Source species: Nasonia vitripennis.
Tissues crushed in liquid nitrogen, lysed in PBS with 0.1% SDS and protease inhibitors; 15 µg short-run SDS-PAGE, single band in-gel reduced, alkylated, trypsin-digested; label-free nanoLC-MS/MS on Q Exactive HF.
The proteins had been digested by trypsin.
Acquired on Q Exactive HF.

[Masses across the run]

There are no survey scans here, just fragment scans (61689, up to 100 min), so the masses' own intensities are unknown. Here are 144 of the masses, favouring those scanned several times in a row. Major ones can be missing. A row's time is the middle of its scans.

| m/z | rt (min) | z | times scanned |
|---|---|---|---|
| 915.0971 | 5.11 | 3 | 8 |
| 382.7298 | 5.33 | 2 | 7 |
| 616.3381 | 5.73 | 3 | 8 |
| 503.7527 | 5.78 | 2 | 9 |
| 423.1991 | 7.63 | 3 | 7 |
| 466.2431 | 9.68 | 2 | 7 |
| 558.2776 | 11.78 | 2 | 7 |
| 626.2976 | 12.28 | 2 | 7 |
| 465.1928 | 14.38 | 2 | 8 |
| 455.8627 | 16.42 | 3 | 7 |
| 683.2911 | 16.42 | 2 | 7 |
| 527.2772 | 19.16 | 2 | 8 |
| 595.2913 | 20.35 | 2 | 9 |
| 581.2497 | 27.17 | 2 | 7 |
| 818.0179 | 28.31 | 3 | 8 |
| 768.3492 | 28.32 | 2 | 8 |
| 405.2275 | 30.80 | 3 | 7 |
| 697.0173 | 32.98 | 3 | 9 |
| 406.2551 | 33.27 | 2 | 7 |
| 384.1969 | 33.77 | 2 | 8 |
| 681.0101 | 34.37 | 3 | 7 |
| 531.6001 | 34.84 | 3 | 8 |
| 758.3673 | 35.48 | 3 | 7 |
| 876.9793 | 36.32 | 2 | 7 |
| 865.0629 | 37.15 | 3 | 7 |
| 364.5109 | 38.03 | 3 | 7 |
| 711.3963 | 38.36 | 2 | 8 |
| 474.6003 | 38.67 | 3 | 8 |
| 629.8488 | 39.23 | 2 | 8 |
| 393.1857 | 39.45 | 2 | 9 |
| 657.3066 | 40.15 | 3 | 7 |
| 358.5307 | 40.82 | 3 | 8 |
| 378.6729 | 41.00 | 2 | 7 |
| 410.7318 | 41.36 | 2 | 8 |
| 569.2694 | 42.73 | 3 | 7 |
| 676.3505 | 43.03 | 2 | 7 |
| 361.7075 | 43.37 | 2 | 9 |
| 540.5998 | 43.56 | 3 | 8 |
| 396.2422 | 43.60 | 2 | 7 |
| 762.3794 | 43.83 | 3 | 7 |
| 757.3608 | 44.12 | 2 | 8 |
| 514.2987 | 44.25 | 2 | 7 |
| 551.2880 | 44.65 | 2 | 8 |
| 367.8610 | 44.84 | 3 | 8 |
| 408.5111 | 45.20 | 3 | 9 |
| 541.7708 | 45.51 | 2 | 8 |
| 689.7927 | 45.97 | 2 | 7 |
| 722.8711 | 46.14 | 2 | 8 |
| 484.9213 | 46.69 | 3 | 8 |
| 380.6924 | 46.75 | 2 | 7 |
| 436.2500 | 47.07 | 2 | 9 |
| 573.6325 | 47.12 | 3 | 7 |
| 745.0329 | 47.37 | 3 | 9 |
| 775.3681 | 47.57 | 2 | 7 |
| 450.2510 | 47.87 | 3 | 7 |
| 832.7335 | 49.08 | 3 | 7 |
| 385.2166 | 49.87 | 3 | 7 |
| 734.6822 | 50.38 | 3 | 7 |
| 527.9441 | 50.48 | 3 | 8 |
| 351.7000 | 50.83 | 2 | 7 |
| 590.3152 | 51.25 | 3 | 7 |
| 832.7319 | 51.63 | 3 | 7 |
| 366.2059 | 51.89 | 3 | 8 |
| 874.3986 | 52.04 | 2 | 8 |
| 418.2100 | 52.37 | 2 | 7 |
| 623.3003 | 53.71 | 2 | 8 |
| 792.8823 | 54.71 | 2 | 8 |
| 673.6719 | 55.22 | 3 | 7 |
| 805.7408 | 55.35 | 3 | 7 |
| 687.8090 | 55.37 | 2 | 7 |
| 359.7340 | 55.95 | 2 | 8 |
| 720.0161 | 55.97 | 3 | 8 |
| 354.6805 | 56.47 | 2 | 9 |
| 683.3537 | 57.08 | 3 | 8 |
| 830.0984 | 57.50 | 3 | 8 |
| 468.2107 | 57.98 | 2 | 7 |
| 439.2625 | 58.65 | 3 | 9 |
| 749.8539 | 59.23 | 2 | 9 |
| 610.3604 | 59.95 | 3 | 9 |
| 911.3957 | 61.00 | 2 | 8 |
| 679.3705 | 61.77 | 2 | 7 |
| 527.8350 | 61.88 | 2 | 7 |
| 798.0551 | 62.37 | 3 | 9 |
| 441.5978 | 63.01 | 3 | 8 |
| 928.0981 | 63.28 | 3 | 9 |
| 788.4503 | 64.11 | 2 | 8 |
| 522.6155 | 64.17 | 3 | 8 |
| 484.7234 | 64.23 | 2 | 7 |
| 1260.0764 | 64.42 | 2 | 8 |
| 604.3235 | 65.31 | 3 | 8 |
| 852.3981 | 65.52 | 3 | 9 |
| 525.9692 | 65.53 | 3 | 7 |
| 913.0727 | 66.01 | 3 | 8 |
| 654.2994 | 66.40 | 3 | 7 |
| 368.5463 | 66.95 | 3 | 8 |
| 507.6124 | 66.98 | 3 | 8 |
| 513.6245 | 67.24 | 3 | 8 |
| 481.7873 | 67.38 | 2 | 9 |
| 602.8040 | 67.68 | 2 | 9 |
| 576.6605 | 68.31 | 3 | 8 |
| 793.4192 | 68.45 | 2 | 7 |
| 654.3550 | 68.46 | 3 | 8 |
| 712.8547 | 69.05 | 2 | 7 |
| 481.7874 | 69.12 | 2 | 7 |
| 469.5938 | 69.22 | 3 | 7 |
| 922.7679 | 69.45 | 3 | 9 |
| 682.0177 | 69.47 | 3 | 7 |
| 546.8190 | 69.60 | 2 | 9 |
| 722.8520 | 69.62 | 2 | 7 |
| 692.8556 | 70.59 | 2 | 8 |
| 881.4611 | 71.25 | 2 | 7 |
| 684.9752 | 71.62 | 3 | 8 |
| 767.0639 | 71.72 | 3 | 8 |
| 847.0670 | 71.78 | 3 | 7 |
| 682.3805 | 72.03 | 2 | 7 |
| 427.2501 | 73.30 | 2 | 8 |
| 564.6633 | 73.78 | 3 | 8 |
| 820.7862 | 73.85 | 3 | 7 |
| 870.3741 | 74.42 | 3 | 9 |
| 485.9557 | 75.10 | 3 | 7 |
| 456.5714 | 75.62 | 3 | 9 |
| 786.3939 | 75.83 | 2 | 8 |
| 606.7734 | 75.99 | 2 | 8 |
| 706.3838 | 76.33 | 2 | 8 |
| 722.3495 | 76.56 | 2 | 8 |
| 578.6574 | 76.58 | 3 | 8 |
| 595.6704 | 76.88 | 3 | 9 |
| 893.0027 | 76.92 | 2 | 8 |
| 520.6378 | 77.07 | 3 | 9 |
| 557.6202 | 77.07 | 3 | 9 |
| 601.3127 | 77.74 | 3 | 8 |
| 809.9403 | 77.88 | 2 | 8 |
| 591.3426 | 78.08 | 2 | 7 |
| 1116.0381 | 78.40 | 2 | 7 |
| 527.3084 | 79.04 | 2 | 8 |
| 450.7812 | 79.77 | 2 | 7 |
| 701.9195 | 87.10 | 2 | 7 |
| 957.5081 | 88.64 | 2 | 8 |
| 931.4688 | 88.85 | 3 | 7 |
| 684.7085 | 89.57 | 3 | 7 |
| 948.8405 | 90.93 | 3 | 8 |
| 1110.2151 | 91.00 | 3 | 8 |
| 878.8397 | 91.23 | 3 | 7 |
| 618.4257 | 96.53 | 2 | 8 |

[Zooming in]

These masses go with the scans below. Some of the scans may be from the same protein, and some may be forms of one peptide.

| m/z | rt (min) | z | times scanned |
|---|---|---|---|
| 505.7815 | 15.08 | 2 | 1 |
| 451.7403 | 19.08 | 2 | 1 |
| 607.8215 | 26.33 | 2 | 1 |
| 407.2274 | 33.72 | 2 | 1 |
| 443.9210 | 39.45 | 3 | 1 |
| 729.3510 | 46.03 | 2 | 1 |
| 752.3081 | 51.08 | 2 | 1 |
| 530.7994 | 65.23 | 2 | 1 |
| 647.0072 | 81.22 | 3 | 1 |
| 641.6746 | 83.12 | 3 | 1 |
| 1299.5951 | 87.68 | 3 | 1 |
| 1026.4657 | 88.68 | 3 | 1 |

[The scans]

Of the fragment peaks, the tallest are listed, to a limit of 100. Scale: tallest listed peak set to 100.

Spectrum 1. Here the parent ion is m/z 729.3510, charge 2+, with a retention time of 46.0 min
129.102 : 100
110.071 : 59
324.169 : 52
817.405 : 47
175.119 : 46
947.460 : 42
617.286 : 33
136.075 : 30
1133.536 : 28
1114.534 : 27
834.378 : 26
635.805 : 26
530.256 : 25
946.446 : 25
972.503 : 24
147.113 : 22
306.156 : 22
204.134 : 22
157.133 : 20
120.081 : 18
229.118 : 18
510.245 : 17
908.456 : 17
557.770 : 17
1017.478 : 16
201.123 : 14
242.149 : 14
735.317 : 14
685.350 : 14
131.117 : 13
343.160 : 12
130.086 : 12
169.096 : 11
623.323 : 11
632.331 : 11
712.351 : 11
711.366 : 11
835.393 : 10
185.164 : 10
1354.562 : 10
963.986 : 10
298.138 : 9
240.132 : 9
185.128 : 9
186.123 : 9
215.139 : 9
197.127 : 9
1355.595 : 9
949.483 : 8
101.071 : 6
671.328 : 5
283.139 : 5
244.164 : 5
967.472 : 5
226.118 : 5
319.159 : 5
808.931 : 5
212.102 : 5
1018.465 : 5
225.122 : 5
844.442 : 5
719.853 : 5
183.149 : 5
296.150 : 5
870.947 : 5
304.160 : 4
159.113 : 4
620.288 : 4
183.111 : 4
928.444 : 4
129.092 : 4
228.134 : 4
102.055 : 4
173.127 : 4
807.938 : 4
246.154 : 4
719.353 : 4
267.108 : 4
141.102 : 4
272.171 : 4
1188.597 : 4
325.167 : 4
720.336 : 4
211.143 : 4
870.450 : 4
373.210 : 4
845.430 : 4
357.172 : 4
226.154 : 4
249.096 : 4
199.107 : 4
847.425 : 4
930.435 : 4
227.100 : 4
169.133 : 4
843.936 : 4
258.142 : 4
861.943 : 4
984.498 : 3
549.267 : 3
Candidate sequences:
- SVHWIVDETADGK at M+1 | 90%
Protein: Cleavage stimulation factor subunit 3 (A0A7M7QQU1)
Fragment assignments:
  102.055 imm. E
  110.071 imm. H
  129.102 y1-H2O
  130.086 y1-NH3
  147.113 y1
  159.113 a2
  169.096 b2-H2O
  186.123 y2-H2O
  204.134 y2
  306.156 b3-H2O
  319.159 y3
  324.169 b3
  510.245 b4
  620.288 y6
  623.323 b5
  635.805 y11++
  685.350 y12++
  719.853 p-H2O++
  720.336 p-NH3++
  735.317 y7
  834.378 y8
  930.435 y9-NH3
  947.460 y9
  1133.536 y10

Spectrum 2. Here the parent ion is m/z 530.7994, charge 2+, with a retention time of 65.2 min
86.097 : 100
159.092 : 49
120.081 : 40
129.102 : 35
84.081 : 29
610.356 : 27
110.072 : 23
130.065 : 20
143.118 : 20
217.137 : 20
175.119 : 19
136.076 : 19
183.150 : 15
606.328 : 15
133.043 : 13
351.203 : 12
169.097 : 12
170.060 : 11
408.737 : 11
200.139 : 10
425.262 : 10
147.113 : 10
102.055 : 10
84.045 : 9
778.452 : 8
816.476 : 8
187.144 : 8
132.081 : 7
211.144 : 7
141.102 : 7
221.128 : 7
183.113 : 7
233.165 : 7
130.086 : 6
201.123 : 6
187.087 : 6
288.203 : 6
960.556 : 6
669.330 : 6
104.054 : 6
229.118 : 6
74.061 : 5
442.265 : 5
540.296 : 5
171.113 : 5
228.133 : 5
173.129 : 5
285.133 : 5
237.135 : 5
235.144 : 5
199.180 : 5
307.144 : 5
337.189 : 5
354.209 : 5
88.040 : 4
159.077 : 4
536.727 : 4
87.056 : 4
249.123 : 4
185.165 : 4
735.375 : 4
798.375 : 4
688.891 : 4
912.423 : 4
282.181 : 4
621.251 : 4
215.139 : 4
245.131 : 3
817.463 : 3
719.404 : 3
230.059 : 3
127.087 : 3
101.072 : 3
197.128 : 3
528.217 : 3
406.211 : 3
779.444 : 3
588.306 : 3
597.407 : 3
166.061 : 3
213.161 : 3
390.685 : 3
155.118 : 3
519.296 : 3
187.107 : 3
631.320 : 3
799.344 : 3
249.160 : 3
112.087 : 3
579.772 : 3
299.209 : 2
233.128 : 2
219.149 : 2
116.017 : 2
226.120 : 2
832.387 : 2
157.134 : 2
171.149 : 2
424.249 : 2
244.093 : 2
Candidate sequences:
- MLPISIVC[Carbamidomethyl]K | 99%
Protein: THUMP domain-containing protein (100113661, A0A7M7IVQ8)
Fragment assignments:
  84.081 imm. K-NH3
  86.097 imm. L/I
  104.054 imm. M
  129.102 y1-H2O
  130.086 y1-NH3
  133.043 imm. C(cam)
  147.113 y1
  217.137 a2
  245.131 b2
  307.144 y2
  351.203 y6-H2O++
  406.211 y3
  408.737 y7++
  519.296 y4
  606.328 y5
  719.404 y6

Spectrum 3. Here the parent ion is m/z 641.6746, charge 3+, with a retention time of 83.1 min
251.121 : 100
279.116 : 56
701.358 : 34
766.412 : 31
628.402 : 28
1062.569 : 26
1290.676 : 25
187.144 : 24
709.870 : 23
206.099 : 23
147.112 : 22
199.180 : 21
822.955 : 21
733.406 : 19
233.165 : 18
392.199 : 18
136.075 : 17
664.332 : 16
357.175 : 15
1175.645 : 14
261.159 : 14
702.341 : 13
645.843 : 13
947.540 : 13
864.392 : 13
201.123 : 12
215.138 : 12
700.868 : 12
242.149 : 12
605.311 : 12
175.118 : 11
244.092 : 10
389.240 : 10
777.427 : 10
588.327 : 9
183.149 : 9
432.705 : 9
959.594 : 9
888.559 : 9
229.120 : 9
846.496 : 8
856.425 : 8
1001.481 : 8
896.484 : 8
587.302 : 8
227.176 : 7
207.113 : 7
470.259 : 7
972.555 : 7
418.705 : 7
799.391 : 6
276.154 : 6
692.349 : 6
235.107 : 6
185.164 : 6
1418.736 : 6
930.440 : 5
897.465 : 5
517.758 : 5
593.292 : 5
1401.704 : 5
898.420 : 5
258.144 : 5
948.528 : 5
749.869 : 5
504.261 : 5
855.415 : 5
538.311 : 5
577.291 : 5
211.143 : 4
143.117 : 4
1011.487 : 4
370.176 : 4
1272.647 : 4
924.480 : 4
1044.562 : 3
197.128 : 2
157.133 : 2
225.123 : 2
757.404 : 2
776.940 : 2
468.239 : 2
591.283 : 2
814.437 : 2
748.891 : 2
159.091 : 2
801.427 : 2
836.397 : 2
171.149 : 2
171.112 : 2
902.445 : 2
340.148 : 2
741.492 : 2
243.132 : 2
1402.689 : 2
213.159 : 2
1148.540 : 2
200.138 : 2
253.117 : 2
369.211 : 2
Candidate sequences:
- MFLLQDIDTIKTDLEK | 99%
Protein: Prefoldin subunit 1 (100119137, A0A7M7G8W0)
Fragment assignments:
  147.112 y1
  187.144 int TI-CO
  197.128 int TI-H2O
  199.180 int LL-CO
  215.138 int TI
  225.123 int LE-H2O
  227.176 int LL
  233.165 int FL-CO
  242.149 int LQ
  243.132 int LE
  244.092 int QD
  251.121 a2
  258.144 y2-H2O
  261.159 int FL
  276.154 y2
  279.116 b2
  357.175 int LQD
  389.240 y3
  392.199 b3
  470.259 int LLQD
  504.261 y4
  587.302 y5-H2O
  588.327 y10++
  605.311 y5
  645.843 y11++
  700.868 y12-H2O++
  701.358 y12-NH3++
  709.870 y12++
  733.406 y6
  757.404 y13-H2O++
  766.412 y13++
  814.437 y14-NH3++
  822.955 y14++
  846.496 y7
  896.484 y15++
  947.540 y8
  1044.562 y9-H2O
  1062.569 y9
  1175.645 y10
  1290.676 y11
  1401.704 y12-NH3
  1418.736 y12
Looks chimeric with: KEESDLLDAFIATDVMK, 3+, precursor 642.32. Ions: y5 593.292, y6 664.332, y8 924.480, b8 930.440, b9 1001.481, b10 1148.540

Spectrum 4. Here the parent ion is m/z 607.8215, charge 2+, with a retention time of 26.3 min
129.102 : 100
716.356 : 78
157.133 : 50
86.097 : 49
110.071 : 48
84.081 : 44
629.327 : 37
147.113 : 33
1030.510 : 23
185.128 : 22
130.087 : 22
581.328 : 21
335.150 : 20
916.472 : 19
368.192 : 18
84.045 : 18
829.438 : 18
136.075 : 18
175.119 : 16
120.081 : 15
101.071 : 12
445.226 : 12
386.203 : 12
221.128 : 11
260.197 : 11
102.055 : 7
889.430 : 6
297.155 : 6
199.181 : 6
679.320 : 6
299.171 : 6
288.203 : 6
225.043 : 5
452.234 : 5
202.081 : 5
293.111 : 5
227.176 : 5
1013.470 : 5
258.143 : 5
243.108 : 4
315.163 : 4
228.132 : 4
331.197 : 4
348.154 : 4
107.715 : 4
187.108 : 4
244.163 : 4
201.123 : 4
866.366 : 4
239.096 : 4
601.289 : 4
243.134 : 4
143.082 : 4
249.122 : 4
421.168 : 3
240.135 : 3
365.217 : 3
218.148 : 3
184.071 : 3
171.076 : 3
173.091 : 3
Candidate sequences:
- AINSISPSGGPSK | 99%
Protein: Echinoid (A0A7M7M752)
Fragment assignments:
  84.081 imm. K-NH3
  86.097 imm. L/I
  129.102 y1-H2O
  130.087 y1-NH3
  147.113 y1
  157.133 a2
  184.071 int NS-H2O
  185.128 b2
  201.123 int SI
  202.081 int NS
  228.132 int IN
  299.171 b3
  315.163 y7++
  331.197 y3
  368.192 b4-H2O
  386.203 b4
  629.327 y7
  716.356 y8
  829.438 y9
  916.472 y10
  1030.510 y11

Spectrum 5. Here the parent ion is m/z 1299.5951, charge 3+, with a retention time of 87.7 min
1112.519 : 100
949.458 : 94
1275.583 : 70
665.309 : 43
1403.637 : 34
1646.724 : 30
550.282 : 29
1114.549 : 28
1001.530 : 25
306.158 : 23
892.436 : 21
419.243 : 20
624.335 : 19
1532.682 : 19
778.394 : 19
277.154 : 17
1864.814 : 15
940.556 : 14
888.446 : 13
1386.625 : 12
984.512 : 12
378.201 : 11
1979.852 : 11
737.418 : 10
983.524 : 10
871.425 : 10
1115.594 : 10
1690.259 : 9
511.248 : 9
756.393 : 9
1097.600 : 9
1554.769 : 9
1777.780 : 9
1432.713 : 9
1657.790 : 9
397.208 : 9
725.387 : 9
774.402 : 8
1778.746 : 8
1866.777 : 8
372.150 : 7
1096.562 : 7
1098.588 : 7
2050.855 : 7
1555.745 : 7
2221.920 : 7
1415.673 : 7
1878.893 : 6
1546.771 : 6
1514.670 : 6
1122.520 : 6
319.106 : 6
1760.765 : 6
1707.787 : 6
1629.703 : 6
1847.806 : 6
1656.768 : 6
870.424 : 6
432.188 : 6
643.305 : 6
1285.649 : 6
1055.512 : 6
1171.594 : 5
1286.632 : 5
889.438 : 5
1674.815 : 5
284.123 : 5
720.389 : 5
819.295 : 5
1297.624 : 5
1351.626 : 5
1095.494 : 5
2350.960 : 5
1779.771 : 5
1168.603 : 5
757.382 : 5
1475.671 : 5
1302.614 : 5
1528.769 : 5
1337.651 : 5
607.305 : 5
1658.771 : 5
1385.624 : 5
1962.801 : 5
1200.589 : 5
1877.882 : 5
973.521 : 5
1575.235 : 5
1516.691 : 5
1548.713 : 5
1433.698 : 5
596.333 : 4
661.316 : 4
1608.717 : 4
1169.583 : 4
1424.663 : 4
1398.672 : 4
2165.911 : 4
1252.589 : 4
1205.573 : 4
Candidate sequences: no reliable match
Some peaks fit a peptide that may have been co-isolated: IYTPEGLNILGNM[Oxidation]IEGNADSMNEQYYGNIDMLMR, 3+, precursor 1299.26. Ions: b2 277.154, y2 306.158, b3 378.201, y3 419.243, y4 550.282, b6 661.316, y5 665.309, b7 774.402, y6 778.394, b8 888.446, y7 892.436, y8 949.458, b9 1001.530, y9 1112.519, y10 1275.583, y11 1403.637, b13 1432.713, y12 1532.682, y13 1646.724, y14 1777.780, y15 1864.814, y17 2050.855, y19 2221.920, y20 2350.960

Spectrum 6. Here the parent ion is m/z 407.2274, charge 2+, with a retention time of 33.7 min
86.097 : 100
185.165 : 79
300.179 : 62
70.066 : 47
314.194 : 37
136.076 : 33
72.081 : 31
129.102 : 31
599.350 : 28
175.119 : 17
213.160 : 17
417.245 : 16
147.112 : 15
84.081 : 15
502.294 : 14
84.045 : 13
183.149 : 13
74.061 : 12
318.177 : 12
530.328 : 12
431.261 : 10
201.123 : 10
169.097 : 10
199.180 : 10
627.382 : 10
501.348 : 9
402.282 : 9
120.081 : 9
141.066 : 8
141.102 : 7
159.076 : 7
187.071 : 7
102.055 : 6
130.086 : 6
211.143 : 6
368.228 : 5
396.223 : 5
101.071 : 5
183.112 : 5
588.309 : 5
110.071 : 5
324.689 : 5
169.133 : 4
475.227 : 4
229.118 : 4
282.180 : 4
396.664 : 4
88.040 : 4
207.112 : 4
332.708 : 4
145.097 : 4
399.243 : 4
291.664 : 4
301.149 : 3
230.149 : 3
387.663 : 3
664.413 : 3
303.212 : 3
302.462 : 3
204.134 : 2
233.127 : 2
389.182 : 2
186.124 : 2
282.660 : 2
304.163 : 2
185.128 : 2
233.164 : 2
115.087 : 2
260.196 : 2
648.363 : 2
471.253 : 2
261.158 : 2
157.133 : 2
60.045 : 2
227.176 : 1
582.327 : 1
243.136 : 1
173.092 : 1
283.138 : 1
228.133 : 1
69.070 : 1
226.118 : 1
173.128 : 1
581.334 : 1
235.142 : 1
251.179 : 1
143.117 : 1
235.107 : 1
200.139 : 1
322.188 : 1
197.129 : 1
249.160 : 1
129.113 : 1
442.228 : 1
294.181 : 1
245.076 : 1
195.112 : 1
Candidate sequences:
- ADPLLER | 98%
Protein: THUMP domain-containing protein (100113661, A0A7M7IVQ8)
Fragment assignments:
  70.066 imm. P
  84.045 imm. E-H2O
  86.097 imm. L/I
  88.040 imm. D
  102.055 imm. E
  129.113 imm. R
  159.076 a2
  175.119 y1
  187.071 b2
  304.163 y2
  314.194 y5++
  417.245 y3
  530.328 y4
  627.382 y5
Looks chimeric with: VIPALNGK, 2+, precursor 406.25. Ions: y1 147.112, y2 204.134, b2 213.160, y3 318.177, y4 431.261, y5 502.294, y6 599.350

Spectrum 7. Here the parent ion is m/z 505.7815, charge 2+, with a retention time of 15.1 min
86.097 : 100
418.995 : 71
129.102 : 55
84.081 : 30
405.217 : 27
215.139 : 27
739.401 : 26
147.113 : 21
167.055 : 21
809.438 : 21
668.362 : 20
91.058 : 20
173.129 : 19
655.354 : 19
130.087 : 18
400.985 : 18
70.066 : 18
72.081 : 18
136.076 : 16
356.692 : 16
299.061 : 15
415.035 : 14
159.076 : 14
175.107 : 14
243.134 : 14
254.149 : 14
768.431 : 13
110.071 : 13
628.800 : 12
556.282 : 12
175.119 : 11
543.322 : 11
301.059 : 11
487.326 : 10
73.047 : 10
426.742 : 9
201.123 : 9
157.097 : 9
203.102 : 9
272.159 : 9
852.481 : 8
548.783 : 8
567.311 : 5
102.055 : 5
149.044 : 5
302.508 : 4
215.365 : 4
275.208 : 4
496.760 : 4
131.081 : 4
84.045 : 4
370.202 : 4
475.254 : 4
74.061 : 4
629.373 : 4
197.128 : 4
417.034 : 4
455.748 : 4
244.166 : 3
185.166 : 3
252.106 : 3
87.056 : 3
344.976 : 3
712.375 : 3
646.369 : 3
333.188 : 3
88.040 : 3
Candidate sequences:
- ASLATYKEK | 75%
Protein: Cleavage stimulation factor subunit 3 (A0A7M7QQU1), if the peptide is right
Fragment assignments:
  74.061 imm. T
  84.045 imm. E-H2O
  84.081 imm. K-NH3
  86.097 imm. L/I
  102.055 imm. E
  129.102 y1-H2O
  130.087 y1-NH3
  131.081 a2
  136.076 imm. Y
  147.113 y1
  159.076 b2
  244.166 a3
  254.149 b3-H2O
  272.159 b3
  370.202 y6++
  426.742 y7++
  567.311 y4
  668.362 y5
  739.401 y6
  852.481 y7

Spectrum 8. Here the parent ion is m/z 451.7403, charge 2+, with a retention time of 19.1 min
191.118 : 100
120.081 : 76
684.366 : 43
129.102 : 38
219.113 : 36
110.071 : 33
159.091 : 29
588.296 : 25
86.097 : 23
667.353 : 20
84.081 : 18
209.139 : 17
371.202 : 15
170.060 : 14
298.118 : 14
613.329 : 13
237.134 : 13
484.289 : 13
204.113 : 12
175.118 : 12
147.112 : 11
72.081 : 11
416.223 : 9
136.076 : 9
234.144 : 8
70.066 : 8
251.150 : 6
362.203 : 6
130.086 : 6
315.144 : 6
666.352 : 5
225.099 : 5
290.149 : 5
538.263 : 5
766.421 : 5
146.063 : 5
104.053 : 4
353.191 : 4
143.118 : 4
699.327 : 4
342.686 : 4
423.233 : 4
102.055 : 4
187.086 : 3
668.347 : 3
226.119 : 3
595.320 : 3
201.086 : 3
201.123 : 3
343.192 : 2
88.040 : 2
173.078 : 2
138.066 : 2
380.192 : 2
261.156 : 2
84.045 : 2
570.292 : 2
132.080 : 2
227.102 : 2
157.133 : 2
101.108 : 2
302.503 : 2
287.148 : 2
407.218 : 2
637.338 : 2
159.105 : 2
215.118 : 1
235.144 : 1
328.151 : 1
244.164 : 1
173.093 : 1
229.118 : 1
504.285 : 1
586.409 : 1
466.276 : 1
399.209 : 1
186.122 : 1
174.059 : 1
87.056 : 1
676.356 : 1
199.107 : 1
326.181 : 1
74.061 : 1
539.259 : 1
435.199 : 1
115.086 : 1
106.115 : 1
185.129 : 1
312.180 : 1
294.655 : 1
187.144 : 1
Candidate sequences:
- AFAELHSK | 99%
Protein: Prefoldin subunit 1 (100119137, A0A7M7G8W0)
Fragment assignments:
  84.045 imm. E-H2O
  84.081 imm. K-NH3
  86.097 imm. L/I
  101.108 imm. K
  102.055 imm. E
  110.071 imm. H
  120.081 imm. F
  129.102 y1-H2O
  130.086 y1-NH3
  147.112 y1
  173.093 int AE-CO
  191.118 a2
  201.086 int AE
  219.113 b2
  225.099 int HS
  234.144 y2
  251.150 int LH
  290.149 b3
  342.686 y6++
  353.191 y3-H2O
  371.202 y3
  380.192 int ELH
  407.218 y7-H2O++
  416.223 y7++
  466.276 y4-H2O
  484.289 y4
  595.320 y5-H2O
  613.329 y5
  666.352 y6-H2O
  684.366 y6

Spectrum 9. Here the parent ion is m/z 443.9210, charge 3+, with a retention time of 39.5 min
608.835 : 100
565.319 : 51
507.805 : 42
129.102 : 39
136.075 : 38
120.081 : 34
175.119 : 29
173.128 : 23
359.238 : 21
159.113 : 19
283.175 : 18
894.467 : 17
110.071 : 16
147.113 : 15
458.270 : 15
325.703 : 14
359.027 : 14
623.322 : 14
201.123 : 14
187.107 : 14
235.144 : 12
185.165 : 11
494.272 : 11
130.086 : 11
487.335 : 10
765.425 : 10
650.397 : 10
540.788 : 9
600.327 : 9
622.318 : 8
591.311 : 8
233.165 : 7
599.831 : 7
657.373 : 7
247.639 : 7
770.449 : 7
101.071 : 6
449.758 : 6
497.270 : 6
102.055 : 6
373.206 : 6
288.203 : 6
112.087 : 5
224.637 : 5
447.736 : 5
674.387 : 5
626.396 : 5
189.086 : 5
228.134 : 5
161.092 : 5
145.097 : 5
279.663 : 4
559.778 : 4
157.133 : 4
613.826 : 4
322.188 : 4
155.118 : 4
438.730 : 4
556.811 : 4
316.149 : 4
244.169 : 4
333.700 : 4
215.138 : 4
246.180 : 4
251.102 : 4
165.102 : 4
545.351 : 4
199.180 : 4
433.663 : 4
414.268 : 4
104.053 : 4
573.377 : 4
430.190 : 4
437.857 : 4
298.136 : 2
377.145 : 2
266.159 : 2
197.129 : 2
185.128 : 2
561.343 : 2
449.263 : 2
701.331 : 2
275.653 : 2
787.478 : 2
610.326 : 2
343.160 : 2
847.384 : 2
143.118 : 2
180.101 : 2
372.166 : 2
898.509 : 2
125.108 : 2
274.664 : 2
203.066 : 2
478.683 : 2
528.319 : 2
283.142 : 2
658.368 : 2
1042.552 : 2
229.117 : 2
Candidate sequences:
- LSDVQIETLRR | 99%
Protein: Prefoldin subunit 1 (100119137, A0A7M7G8W0)
Fragment assignments:
  101.071 imm. Q
  102.055 imm. E
  112.087 imm. R-NH3
  173.128 a2
  175.119 y1
  201.123 b2
  298.136 b3-H2O
  316.149 b3
  343.160 int DVQ
  430.190 int SDVQ
  449.263 y7-H2O++
  449.758 y7-NH3++
  458.270 y7++
  507.805 y8++
  528.319 y4-NH3
  545.351 y4
  556.811 y9-NH3++
  565.319 y9++
  599.831 y10-H2O++
  600.327 y10-NH3++
  608.835 y10++
  657.373 y5-NH3
  674.387 y5
  770.449 y6-NH3
  787.478 y6
  898.509 y7-NH3

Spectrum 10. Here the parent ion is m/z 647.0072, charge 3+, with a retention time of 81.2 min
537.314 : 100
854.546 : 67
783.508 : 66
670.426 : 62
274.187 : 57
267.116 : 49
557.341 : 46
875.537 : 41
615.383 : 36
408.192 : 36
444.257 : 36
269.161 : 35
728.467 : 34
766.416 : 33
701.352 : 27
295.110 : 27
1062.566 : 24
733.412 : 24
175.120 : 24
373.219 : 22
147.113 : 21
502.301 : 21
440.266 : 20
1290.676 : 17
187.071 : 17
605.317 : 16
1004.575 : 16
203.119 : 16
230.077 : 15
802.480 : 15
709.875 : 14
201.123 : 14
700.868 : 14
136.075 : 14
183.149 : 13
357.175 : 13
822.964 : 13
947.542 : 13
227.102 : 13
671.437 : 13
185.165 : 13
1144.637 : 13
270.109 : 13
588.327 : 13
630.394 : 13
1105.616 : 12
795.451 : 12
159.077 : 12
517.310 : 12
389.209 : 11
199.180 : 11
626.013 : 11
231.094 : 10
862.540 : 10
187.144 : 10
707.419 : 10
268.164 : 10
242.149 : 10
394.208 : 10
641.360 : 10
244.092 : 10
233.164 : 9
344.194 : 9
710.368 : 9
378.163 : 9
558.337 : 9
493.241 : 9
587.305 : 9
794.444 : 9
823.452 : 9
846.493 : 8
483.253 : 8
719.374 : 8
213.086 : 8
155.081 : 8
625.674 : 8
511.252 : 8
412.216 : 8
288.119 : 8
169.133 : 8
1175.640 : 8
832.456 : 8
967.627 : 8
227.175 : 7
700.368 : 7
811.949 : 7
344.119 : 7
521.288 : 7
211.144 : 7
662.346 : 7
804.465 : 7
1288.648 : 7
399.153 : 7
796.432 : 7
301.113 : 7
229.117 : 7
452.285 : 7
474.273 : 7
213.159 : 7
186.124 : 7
Compared with scan 3, this peptide measures about 16.00 Da heavier. Recurring here: scan 3's y8, y9, y10, y10++, y11, y12++, y13++ and y14++. Moved by the same mass: that scan's b2 to 295.110, b3 to 408.192.
Candidate sequences:
- M[Oxidation]FLLQDIDTIKTDLEK | 99%
Protein: Prefoldin subunit 1 (100119137, A0A7M7G8W0)
Fragment assignments:
  147.113 y1
  267.116 a2
  295.110 b2
  344.194 b3-CH4SO
  357.175 int LQD
  408.192 b3
  474.273 y8++
  502.301 int FLLQ
  521.288 b4
  587.305 y5-H2O
  588.327 y10++
  605.317 y5
  625.674 p-CH4SO+++
  626.013 p-CH4SO+++ M+1
  700.368 b6-CH4SO
  700.868 y12-H2O++
  701.352 y12-NH3++
  709.875 y12++
  733.412 y6
  766.416 y13++
  822.964 y14++
  846.493 y7
  947.542 y8
  1062.566 y9
  1175.640 y10
  1290.676 y11
Looks chimeric with: GDGPIALILAPTR, 2+, precursor 647.38. Ions: y1 175.120, b3 230.077, y3 373.219, y4 444.257, b6 511.252, y5 557.341, y6 670.426, y7 783.508, y8 854.546, y9 967.627

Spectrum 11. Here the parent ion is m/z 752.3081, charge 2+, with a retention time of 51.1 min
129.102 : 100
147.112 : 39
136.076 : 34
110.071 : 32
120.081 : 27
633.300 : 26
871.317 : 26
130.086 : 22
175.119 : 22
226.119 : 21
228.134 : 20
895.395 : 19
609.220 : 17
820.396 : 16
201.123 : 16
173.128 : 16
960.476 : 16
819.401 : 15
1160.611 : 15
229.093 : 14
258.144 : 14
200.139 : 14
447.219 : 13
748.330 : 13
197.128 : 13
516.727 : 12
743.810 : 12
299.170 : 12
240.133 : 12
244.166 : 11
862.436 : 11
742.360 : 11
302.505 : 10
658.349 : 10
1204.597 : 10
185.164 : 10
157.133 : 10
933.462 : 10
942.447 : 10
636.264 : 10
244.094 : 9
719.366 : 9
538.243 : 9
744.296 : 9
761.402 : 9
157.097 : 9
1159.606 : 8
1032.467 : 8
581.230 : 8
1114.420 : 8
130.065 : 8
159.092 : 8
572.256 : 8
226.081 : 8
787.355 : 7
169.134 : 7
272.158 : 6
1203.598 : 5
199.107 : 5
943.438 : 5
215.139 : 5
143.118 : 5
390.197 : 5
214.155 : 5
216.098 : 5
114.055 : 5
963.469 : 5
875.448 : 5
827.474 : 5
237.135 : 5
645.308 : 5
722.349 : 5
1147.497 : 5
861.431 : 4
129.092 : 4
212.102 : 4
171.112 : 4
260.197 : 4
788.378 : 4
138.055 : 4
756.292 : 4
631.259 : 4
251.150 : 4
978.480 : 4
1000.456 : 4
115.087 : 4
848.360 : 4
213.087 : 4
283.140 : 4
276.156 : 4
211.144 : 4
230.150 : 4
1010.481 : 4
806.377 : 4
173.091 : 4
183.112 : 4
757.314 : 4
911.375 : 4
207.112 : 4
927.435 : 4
Candidate sequences:
- [Acetyl]-AENDHFDWGNEK | 99%
Protein: Cleavage stimulation factor subunit 3 (A0A7M7QQU1)
Fragment assignments:
  110.071 imm. H
  114.055 b1
  120.081 imm. F
  129.102 y1-H2O
  130.086 y1-NH3
  147.112 y1
  159.092 imm. W
  258.144 y2-H2O
  276.156 y2
  390.197 y3
  447.219 y4
  516.727 y8++
  581.230 a5
  609.220 b5
  631.259 y10++
  633.300 y5
  743.810 p-NH3++
  748.330 y6
  756.292 b6
  871.317 b7
  895.395 y7
  1032.467 y8
  1114.420 b9
  1147.497 y9

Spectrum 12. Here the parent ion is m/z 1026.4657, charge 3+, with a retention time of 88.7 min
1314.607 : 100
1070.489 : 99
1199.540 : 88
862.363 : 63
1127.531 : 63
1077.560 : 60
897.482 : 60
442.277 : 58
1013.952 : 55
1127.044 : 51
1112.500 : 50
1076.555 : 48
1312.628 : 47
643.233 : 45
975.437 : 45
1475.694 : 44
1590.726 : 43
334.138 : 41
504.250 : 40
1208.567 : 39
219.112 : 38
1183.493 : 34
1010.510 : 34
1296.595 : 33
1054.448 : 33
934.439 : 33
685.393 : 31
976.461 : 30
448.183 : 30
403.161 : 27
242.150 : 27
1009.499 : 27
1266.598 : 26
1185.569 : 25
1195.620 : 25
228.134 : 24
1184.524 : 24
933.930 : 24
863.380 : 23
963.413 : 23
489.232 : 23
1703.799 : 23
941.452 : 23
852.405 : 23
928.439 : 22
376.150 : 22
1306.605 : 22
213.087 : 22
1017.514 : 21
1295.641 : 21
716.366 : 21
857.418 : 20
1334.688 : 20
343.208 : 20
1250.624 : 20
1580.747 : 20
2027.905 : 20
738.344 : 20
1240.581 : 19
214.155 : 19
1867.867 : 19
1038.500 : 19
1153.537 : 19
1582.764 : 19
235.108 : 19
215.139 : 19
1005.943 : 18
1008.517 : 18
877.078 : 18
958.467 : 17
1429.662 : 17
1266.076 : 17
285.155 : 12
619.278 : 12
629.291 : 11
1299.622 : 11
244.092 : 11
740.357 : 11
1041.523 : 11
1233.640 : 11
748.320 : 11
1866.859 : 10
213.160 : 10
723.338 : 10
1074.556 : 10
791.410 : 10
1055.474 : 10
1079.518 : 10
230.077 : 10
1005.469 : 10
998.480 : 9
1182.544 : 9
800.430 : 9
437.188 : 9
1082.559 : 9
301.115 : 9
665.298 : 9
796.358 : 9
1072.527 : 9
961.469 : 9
Candidate sequences:
- FADNPDYILC[Carbamidomethyl]YIDYLSHLNEDNNTR at M+2 | 98%
Protein: Cleavage stimulation factor subunit 3 (A0A7M7QQU1)
Fragment assignments:
  213.087 int PD
  219.112 b2
  228.134 int LN
  230.077 int DN
  244.092 int NE
  301.115 int ADN
  334.138 b3
  376.150 int PDY
  437.188 int LC[Carbamidomethyl]Y
  448.183 b4
  489.232 int PDYI
  504.250 y4
  619.278 y5
  643.233 b6-NH3
  738.344 y12++
  748.320 y6
  852.405 y14++
  862.363 y7
  933.930 y15++
  934.439 y15++ M+1
  975.437 y8
  1013.952 y16++
  1070.489 y17++
  1112.500 y9
  1127.044 y18++
  1199.540 y10
  1208.567 y19++
  1266.076 y20++
  1312.628 y11
  1314.607 y21++
  1475.694 y12
  1590.726 y13
  1703.799 y14
  1866.859 y15
  1867.867 y15 M+1

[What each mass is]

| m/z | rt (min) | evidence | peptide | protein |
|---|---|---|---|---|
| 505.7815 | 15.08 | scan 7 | ASLATYKEK (uncertain) | Cleavage stimulation factor subunit 3 (A0A7M7QQU1), if the peptide is right |
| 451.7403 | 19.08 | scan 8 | AFAELHSK | Prefoldin subunit 1 (A0A7M7G8W0) |
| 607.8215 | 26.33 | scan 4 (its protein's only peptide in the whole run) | AINSISPSGGPSK | Echinoid (A0A7M7M752) (rests on one peptide) |
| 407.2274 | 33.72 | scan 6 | ADPLLER | THUMP domain-containing protein (A0A7M7IVQ8) |
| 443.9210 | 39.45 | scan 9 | LSDVQIETLRR | Prefoldin subunit 1 (A0A7M7G8W0) |
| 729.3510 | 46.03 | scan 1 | SVHWIVDETADGK at M+1 | Cleavage stimulation factor subunit 3 (A0A7M7QQU1) |
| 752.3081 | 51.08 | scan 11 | [Acetyl]-AENDHFDWGNEK | Cleavage stimulation factor subunit 3 (A0A7M7QQU1) |
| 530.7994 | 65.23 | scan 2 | MLPISIVC[Carbamidomethyl]K | THUMP domain-containing protein (A0A7M7IVQ8) |
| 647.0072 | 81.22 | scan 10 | M[Oxidation]FLLQDIDTIKTDLEK | Prefoldin subunit 1 (A0A7M7G8W0) |
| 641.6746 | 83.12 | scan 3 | MFLLQDIDTIKTDLEK | Prefoldin subunit 1 (A0A7M7G8W0) |
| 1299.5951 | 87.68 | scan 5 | no label | - |
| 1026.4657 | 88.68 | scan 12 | FADNPDYILC[Carbamidomethyl]YIDYLSHLNEDNNTR at M+2 | Cleavage stimulation factor subunit 3 (A0A7M7QQU1) |

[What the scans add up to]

- Scans 1, 11 and 12: 3 peptides of Cleavage stimulation factor subunit 3 (A0A7M7QQU1). These scans cover residues 2-13, 436-460 and 661-673 of its 712 residues. Scan 7 may belong here too.
- Scans 2 and 6: 2 peptides of THUMP domain-containing protein (100113661, A0A7M7IVQ8). These scans cover residues 212-220 and 230-236 of its 320 residues.
- Scans 3, 8, 9 and 10: 3 peptides of Prefoldin subunit 1 (100119137, A0A7M7G8W0). These scans cover residues 12-19, 29-39 and 67-82 of its 125 residues.